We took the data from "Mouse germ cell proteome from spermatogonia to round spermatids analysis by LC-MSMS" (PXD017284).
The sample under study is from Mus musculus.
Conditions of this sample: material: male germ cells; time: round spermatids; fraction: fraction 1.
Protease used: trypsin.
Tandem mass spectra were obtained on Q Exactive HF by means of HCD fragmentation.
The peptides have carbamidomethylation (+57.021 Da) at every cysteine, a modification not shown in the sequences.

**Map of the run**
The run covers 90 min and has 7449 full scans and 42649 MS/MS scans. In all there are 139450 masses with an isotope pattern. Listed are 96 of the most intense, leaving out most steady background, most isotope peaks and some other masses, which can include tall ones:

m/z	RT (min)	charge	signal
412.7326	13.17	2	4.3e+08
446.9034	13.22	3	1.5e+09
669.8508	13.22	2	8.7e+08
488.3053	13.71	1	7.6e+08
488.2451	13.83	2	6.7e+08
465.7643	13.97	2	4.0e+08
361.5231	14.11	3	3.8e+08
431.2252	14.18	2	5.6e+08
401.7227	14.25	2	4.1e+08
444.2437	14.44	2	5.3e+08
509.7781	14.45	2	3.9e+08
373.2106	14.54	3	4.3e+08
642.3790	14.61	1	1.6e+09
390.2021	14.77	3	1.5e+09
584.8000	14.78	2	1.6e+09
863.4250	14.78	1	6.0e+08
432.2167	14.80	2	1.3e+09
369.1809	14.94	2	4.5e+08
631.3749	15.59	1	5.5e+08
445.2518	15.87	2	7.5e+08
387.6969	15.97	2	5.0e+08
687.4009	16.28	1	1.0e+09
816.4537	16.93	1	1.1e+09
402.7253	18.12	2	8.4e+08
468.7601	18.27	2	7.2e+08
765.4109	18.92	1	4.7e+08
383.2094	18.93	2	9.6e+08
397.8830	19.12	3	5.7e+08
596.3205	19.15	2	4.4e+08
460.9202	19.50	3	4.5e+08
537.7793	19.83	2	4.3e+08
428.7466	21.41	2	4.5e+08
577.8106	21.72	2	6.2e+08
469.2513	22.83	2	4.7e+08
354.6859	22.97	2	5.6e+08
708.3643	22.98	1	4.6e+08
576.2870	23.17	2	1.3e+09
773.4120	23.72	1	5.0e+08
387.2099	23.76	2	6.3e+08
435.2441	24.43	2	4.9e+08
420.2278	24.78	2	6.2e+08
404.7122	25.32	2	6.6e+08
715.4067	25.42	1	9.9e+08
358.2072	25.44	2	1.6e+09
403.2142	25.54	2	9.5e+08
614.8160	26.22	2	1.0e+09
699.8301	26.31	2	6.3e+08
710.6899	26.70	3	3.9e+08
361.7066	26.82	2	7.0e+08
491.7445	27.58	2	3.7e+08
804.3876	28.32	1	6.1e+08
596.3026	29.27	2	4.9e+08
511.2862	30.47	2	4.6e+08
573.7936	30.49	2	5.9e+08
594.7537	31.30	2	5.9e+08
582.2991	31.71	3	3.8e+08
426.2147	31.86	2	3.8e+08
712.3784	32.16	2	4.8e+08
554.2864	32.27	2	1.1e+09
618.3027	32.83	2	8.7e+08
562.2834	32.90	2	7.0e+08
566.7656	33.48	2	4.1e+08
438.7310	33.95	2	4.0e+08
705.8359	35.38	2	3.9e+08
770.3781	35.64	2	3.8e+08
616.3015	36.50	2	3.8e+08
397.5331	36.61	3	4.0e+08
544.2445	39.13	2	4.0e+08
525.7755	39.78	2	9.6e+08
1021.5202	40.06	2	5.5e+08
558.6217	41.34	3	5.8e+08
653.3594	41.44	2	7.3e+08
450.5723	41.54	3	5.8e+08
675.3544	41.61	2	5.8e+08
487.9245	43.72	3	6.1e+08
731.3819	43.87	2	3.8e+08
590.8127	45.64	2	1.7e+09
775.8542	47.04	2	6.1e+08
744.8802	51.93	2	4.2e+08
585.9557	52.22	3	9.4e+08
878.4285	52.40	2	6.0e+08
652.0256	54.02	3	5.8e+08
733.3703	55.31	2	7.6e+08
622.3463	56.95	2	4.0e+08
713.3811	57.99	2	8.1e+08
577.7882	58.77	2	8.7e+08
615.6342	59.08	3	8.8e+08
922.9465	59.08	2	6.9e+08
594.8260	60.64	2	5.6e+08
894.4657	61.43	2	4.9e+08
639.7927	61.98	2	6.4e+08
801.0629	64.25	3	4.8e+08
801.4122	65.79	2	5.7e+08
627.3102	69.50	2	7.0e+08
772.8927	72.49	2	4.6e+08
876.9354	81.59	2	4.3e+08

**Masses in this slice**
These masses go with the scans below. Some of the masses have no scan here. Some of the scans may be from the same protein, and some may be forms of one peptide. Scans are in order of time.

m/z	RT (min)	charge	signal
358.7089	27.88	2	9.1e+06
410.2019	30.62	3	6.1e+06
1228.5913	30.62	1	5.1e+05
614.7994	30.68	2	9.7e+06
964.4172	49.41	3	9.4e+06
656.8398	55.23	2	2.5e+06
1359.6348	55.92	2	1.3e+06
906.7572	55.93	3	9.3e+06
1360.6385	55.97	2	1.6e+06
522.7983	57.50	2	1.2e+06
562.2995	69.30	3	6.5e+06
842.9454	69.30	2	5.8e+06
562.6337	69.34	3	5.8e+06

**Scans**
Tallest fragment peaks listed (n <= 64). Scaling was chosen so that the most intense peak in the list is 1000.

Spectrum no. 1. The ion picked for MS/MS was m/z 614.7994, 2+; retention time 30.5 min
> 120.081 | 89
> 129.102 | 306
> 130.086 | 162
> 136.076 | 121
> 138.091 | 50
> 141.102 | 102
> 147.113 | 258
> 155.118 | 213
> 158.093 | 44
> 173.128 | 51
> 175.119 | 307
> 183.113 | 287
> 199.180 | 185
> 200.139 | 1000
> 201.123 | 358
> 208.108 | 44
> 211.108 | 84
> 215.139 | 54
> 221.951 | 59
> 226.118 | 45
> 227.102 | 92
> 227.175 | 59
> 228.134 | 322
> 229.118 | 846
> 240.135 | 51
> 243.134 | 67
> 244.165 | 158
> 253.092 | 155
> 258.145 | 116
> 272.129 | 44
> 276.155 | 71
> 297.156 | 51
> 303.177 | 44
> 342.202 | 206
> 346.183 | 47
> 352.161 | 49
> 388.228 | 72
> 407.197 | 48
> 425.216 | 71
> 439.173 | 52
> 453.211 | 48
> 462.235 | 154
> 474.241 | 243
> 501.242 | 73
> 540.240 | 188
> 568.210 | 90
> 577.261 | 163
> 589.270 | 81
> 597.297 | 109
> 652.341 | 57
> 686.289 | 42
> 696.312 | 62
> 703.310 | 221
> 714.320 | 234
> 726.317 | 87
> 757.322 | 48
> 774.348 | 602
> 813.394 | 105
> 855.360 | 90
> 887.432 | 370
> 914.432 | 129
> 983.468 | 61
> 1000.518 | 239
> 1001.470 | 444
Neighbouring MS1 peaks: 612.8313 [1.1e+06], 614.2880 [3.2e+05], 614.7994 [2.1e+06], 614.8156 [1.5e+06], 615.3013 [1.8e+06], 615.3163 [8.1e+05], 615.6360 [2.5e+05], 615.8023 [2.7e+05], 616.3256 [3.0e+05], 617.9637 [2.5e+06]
Top hit: NLSTVHDWEK, 0.99
From: Cytoplasmic dynein 2 heavy chain 1 (Dync2h1, Q45VK7)
Matched peaks:
| m/z | ion |
|---|---|
| 129.102 | y1-H2O |
| 130.086 | y1-NH3 |
| 147.113 | y1 |
| 200.139 | a2 |
| 211.108 | b2-NH3 |
| 228.134 | b2 |
| 258.145 | y2-H2O |
| 276.155 | y2 |
| 297.156 | b3-H2O |
| 352.161 | int. VHD |
| 407.197 | y6++ |
| 425.216 | int. STVH |
| 439.173 | int. HDW |
| 453.211 | int. TVHD |
| 462.235 | y3 |
| 501.242 | y8++ |
| 577.261 | y4 |
| 652.341 | b6 |
| 696.312 | y5-H2O |
| 714.320 | y5 |
| 813.394 | y6 |
| 914.432 | y7 |
| 1001.470 | y8 |
Looks chimeric with: VEIIANDQGNR (2+, m/z 614.81): y1 175.119, b2 229.118, b3 342.202, y3 346.183, y4 474.241, y5 589.270, y6 703.310, y7 774.348, y8 887.432, y9 1000.518

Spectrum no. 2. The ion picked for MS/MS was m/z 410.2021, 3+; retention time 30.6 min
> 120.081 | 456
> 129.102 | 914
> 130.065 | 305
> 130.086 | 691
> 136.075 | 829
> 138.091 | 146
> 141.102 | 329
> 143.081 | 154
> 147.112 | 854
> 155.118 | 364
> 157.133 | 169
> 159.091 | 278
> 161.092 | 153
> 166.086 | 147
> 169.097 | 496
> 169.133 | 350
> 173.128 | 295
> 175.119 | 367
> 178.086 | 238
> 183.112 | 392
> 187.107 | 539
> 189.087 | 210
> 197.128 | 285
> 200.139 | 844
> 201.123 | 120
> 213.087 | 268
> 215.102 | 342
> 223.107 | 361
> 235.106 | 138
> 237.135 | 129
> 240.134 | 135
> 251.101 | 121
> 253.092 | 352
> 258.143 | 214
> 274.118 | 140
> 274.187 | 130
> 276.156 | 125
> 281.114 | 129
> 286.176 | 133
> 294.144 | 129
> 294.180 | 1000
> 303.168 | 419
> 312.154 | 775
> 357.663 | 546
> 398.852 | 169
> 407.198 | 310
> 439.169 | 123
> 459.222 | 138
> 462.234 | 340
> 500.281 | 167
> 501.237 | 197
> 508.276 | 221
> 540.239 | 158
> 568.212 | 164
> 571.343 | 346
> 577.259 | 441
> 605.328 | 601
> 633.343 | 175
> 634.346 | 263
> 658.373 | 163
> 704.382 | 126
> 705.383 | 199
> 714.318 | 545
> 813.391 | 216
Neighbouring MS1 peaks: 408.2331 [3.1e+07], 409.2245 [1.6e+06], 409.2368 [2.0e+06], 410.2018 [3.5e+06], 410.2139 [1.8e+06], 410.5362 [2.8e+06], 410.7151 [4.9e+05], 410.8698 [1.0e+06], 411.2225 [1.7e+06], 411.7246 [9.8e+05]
Same neutral mass as scan 1, at another charge and at about the same time. Recurring here: scan 1's y1, y2, y3, y4, y5, y6, y6++ and y8++.
Top hit: NLSTVHDWEK, 0.99
From: Cytoplasmic dynein 2 heavy chain 1 (Dync2h1, Q45VK7)
Matched peaks:
| m/z | ion |
|---|---|
| 129.102 | y1-H2O |
| 130.086 | y1-NH3 |
| 147.112 | y1 |
| 159.091 | Imm-W |
| 200.139 | a2 |
| 223.107 | y3-NH3++ |
| 258.143 | y2-H2O |
| 276.156 | y2 |
| 357.663 | y5++ |
| 407.198 | y6++ |
| 439.169 | int. HDW |
| 462.234 | y3 |
| 501.237 | y8++ |
| 568.212 | int. HDWE |
| 577.259 | y4 |
| 714.318 | y5 |
| 813.391 | y6 |

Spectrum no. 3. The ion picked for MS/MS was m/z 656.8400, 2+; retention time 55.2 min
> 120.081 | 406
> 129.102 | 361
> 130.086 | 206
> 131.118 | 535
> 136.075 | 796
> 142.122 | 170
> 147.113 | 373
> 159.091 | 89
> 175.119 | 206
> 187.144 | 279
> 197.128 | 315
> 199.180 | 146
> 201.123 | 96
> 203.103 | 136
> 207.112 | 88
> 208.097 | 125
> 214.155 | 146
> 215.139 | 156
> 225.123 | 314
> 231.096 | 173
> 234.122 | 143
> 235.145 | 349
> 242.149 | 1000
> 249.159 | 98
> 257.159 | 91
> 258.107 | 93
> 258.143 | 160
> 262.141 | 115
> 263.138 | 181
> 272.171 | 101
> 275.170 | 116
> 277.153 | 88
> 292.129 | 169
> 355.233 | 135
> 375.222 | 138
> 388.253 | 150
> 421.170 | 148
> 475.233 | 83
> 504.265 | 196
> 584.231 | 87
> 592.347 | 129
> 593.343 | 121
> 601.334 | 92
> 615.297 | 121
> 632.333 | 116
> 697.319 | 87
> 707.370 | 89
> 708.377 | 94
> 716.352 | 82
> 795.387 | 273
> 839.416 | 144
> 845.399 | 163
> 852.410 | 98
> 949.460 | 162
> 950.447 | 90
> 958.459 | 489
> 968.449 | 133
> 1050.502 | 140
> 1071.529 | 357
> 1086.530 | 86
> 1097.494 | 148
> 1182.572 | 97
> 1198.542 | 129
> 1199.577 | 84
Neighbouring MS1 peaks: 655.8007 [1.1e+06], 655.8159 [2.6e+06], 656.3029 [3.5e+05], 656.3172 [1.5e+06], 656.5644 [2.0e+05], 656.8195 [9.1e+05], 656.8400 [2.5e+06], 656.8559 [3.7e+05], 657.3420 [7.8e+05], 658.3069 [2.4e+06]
Top hit: LQIYYQELDK, 0.99
From: Cytoplasmic dynein 2 heavy chain 1 (Dync2h1, Q45VK7)
Matched peaks:
| m/z | ion |
|---|---|
| 129.102 | y1-H2O |
| 130.086 | y1-NH3 |
| 136.075 | Imm-Y |
| 147.113 | y1 |
| 214.155 | a2 |
| 225.123 | b2-NH3 |
| 242.149 | b2 |
| 249.159 | int. IY-CO |
| 258.107 | int. QE |
| 262.141 | y2 |
| 277.153 | int. IY |
| 292.129 | int. YQ |
| 355.233 | b3 |
| 375.222 | y3 |
| 421.170 | int. YQE |
| 504.265 | y4 |
| 584.231 | int. YYQE |
| 615.297 | y5-NH3 |
| 795.387 | y6 |
| 1071.529 | y8 |
| 1182.572 | y9-NH3 |

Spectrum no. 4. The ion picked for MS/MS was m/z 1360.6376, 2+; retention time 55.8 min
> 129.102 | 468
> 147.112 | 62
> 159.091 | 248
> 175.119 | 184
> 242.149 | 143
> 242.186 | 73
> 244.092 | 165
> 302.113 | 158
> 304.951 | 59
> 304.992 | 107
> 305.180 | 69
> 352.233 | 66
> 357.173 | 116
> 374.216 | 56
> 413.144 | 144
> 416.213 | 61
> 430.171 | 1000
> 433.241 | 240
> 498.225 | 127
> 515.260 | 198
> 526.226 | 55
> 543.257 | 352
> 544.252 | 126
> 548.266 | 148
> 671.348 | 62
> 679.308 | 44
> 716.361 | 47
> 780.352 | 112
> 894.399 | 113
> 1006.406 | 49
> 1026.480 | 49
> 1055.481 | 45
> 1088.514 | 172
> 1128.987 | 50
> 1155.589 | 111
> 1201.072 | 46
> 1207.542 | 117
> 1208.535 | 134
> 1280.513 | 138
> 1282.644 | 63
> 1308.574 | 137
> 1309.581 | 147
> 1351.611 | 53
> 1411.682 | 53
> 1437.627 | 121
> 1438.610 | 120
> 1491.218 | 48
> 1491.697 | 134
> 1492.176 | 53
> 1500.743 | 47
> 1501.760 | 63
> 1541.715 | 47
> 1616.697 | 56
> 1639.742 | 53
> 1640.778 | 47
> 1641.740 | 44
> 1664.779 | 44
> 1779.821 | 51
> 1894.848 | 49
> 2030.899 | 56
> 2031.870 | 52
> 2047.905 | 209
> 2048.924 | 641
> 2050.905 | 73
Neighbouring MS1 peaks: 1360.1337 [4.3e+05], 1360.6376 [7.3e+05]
Top hit: WDQLKPGDDIIETGQQNTMDQSAK at M+2, 0.75; else WDQLKPGDDIIETGQQ(+0.98)NTMDQSAK at M+1, 0.15
From: Cytoplasmic dynein 2 heavy chain 1 (Dync2h1, Q45VK7)
Matched peaks for the leading candidate:
| m/z | ion |
|---|---|
| 129.102 | y1-H2O |
| 147.112 | y1 |
| 159.091 | Imm-W |
| 242.149 | int. QL |
| 242.186 | int. LK |
| 244.092 | int. DQ |
| 302.113 | b2 |
| 305.180 | y3 |
| 413.144 | b3-NH3 |
| 416.213 | y4-NH3 |
| 430.171 | b3 |
| 433.241 | y4 |
| 515.260 | a4 |
| 526.226 | b4-NH3 |
| 543.257 | b4 |
| 548.266 | y5 |
| 671.348 | b5 |
| 679.308 | y6 |
| 780.352 | y7 |
| 894.399 | y8 |
| 1055.481 | b9 |
| 1088.514 | y20++ |
| 1207.542 | y11 |
| 1308.574 | y12 |
| 1309.581 | y12 M+1 |
| 1437.627 | y13 |
| 2030.899 | y19-NH3 |
| 2047.905 | y19 |
| 2048.924 | y19 M+1 |

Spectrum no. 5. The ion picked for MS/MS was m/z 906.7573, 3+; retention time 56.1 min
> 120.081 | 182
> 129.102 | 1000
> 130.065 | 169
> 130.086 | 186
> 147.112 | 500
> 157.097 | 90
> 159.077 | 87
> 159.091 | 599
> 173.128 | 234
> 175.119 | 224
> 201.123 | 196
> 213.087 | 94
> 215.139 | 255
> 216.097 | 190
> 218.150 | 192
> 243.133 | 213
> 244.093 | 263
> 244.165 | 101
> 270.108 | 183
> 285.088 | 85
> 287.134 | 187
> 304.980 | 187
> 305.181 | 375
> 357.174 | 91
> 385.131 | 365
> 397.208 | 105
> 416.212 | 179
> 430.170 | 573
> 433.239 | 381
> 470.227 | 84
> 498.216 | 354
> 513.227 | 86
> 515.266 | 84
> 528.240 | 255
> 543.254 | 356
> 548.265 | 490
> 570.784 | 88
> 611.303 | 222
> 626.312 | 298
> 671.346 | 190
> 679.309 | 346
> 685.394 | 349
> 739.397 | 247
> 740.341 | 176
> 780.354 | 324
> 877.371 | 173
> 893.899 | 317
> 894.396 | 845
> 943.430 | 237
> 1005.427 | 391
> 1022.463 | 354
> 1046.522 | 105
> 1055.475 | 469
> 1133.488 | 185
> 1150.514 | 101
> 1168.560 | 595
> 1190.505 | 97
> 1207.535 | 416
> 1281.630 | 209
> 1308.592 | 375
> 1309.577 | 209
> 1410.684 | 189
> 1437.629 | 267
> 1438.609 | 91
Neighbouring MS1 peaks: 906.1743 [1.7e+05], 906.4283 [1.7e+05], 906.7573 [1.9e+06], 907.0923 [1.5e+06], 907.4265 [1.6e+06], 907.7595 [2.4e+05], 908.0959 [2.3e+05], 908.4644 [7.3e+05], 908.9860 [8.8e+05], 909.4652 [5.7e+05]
Top hit: WDQLKPGDDIIETGQQNTMDQSAK, 0.99
From: Cytoplasmic dynein 2 heavy chain 1 (Dync2h1, Q45VK7)
Matched peaks:
| m/z | ion |
|---|---|
| 129.102 | y1-H2O |
| 130.086 | y1-NH3 |
| 147.112 | y1 |
| 159.077 | int. TG |
| 159.091 | Imm-W |
| 201.123 | y2-NH3 |
| 215.139 | int. IE-CO |
| 216.097 | int. NT |
| 218.150 | y2 |
| 243.133 | int. IE |
| 244.093 | int. DQ |
| 270.108 | int. PGD |
| 287.134 | int. TGQ |
| 305.181 | y3 |
| 357.174 | int. DQL |
| 385.131 | int. PGDD |
| 416.212 | y4-NH3 |
| 430.170 | b3 |
| 433.239 | y4 |
| 498.216 | int. PGDDI |
| 528.240 | b9++ |
| 543.254 | b4 |
| 548.265 | y5 |
| 611.303 | int. PGDDII |
| 671.346 | b5 |
| 679.309 | y6 |
| 780.354 | y7 |
| 877.371 | y8-NH3 |
| 894.396 | y8 |
| 1005.427 | y9-NH3 |
| 1022.463 | y9 |
| 1055.475 | b9 |
| 1133.488 | y10-NH3 |
| 1150.514 | y10 |
| 1168.560 | b10 |
| 1190.505 | y11-NH3 |
| 1207.535 | y11 |
| 1308.592 | y12 |
| 1410.684 | b12 |
| 1437.629 | y13 |

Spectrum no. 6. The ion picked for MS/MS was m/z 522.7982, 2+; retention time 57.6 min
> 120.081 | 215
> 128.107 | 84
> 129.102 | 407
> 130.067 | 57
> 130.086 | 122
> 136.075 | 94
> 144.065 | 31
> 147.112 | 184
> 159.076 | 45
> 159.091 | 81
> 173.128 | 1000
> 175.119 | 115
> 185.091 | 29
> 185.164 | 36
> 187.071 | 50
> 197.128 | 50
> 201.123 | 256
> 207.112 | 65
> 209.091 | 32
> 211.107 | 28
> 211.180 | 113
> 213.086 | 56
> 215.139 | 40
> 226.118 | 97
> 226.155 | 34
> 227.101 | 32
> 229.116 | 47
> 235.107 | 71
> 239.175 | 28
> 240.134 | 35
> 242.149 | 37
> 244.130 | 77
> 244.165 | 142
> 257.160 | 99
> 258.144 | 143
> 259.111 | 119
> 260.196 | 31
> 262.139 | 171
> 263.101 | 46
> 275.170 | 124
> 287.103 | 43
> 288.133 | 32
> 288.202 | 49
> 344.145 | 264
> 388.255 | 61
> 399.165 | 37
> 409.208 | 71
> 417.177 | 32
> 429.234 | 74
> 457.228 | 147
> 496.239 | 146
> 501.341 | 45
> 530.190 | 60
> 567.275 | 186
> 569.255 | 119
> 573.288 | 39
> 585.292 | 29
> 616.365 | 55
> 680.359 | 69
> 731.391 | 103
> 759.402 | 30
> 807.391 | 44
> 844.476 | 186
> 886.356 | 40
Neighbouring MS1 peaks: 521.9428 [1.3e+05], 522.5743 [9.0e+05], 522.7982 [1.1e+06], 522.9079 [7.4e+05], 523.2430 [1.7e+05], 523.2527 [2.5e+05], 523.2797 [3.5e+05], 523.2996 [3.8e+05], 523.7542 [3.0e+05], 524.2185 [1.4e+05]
Top hit: TVIDDLIQK, 0.99
From: Cytoplasmic dynein 2 heavy chain 1 (Dync2h1, Q45VK7)
Matched peaks:
| m/z | ion |
|---|---|
| 129.102 | y1-H2O |
| 130.086 | y1-NH3 |
| 147.112 | y1 |
| 173.128 | a2 |
| 201.123 | b2 |
| 257.160 | y2-H2O |
| 258.144 | y2-NH3 |
| 275.170 | y2 |
| 344.145 | int. IDD |
| 388.255 | y3 |
| 429.234 | b4 |
| 457.228 | int. IDDL |
| 501.341 | y4 |
| 616.365 | y5 |
| 731.391 | y6 |
| 844.476 | y7 |

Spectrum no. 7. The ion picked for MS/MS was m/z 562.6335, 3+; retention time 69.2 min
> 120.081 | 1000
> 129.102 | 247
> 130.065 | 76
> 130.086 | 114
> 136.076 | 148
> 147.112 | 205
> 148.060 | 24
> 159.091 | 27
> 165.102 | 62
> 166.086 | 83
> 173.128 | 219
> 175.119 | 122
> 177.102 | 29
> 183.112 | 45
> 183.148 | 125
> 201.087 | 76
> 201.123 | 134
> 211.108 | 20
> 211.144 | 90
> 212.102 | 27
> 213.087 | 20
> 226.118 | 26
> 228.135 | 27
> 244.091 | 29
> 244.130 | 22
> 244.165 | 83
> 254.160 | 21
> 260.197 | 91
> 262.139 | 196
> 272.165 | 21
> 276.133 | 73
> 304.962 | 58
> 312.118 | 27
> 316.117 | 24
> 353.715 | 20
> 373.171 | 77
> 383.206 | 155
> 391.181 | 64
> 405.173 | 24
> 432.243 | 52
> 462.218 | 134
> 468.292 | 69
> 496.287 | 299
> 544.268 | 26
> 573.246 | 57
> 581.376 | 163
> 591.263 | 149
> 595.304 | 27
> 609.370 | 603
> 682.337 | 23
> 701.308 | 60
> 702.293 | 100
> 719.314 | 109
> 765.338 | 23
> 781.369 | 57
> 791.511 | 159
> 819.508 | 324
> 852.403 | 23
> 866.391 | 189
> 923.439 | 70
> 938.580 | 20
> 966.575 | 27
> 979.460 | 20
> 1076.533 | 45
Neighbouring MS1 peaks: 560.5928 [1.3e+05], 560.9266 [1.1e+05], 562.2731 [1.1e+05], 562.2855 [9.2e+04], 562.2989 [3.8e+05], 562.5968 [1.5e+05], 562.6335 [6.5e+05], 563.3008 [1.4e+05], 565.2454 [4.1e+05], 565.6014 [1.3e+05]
Top hit: RPEILPLFQEAEDK at M+1, 0.99
From: Cytoplasmic dynein 2 heavy chain 1 (Dync2h1, Q45VK7)
Matched peaks:
| m/z | ion |
|---|---|
| 120.081 | Imm-F |
| 129.102 | y1-H2O |
| 130.086 | y1-NH3 |
| 147.112 | y1 |
| 183.148 | int. LP-CO |
| 201.087 | int. EA |
| 211.144 | int. LP |
| 244.130 | y2-H2O |
| 254.160 | b2 |
| 262.139 | y2 |
| 276.133 | int. FQ |
| 353.715 | b6++ |
| 373.171 | y3-H2O |
| 383.206 | b3 |
| 391.181 | y3 |
| 405.173 | int. FQE |
| 462.218 | y4 |
| 468.292 | a4 |
| 496.287 | b4 |
| 573.246 | y5-H2O |
| 581.376 | a5 |
| 591.263 | y5 |
| 595.304 | y10++ |
| 609.370 | b5 |
| 701.308 | y6-H2O |
| 702.293 | y6-NH3 |
| 719.314 | y6 |
| 791.511 | a7 |
| 819.508 | b7 |
| 866.391 | y7 |
| 938.580 | a8 |
| 966.575 | b8 |
| 1076.533 | y9 |

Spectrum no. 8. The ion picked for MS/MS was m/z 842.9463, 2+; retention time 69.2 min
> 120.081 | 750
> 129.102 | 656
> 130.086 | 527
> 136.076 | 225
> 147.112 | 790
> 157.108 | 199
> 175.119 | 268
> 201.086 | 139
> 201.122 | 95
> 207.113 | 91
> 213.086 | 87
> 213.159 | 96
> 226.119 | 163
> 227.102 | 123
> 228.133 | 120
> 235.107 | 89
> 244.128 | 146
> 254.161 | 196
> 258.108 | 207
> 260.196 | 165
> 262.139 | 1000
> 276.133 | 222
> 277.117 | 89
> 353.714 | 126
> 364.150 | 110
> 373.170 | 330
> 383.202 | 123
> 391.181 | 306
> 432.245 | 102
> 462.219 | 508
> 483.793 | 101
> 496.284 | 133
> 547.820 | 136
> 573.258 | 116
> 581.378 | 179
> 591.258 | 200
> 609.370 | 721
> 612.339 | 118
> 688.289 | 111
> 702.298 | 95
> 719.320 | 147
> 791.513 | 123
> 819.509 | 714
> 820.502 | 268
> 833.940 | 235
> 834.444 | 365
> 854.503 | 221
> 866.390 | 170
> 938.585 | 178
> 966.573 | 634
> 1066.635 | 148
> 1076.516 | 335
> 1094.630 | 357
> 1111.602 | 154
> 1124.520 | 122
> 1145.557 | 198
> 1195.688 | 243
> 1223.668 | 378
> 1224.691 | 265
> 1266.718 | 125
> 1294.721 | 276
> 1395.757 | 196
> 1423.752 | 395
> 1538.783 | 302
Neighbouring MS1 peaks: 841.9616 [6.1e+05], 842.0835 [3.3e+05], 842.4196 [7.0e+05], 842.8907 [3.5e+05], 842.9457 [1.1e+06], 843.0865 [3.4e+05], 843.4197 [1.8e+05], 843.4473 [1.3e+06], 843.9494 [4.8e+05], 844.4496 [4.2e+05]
Top hit: RPEILPLFQEAEDK, 0.99
From: Cytoplasmic dynein 2 heavy chain 1 (Dync2h1, Q45VK7)
Matched peaks:
| m/z | ion |
|---|---|
| 120.081 | Imm-F |
| 129.102 | y1-H2O |
| 130.086 | y1-NH3 |
| 147.112 | y1 |
| 201.086 | int. EA |
| 227.102 | int. PE |
| 244.128 | y2-H2O |
| 254.161 | b2 |
| 258.108 | int. QE |
| 262.139 | y2 |
| 276.133 | int. FQ |
| 373.170 | y3-H2O |
| 383.202 | b3 |
| 391.181 | y3 |
| 462.219 | y4 |
| 483.793 | b8++ |
| 496.284 | b4 |
| 547.820 | b9++ |
| 573.258 | y5-H2O |
| 581.378 | a5 |
| 591.258 | y5 |
| 609.370 | b5 |
| 612.339 | b10++ |
| 702.298 | y6-NH3 |
| 719.320 | y6 |
| 791.513 | a7 |
| 819.509 | b7 |
| 833.940 | p-H2O++ |
| 834.444 | p-NH3++ |
| 866.390 | y7 |
| 938.585 | a8 |
| 966.573 | b8 |
| 1066.635 | a9 |
| 1076.516 | y9 |
| 1094.630 | b9 |
| 1195.688 | a10 |
| 1223.668 | b10 |
| 1266.718 | a11 |
| 1294.721 | b11 |
| 1395.757 | a12 |
| 1423.752 | b12 |
| 1538.783 | b13 |

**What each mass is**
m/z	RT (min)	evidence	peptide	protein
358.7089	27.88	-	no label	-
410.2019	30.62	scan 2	NLSTVHDWEK	Dync2h1
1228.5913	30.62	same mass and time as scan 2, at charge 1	NLSTVHDWEK	Dync2h1
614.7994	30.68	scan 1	NLSTVHDWEK	Dync2h1
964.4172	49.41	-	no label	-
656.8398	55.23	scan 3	LQIYYQELDK	Dync2h1
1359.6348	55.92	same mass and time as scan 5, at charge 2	WDQLKPGDDIIETGQQNTMDQSAK	Dync2h1
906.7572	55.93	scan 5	WDQLKPGDDIIETGQQNTMDQSAK	Dync2h1
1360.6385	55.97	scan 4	WDQLKPGDDIIETGQQNTMDQSAK at M+2 (uncertain)	Dync2h1
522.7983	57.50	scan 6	TVIDDLIQK	Dync2h1
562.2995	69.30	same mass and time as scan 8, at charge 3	RPEILPLFQEAEDK	Dync2h1
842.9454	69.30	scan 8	RPEILPLFQEAEDK	Dync2h1
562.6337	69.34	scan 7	RPEILPLFQEAEDK at M+1	Dync2h1

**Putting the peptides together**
- Scans 1, 2, 3, 4, 5, 6, 7 and 8: 5 peptides of Cytoplasmic dynein 2 heavy chain 1 (Dync2h1, Q45VK7). These scans cover residues 875-884, 917-925, 980-993, 1044-1053 and 1058-1081 of its 4306 residues.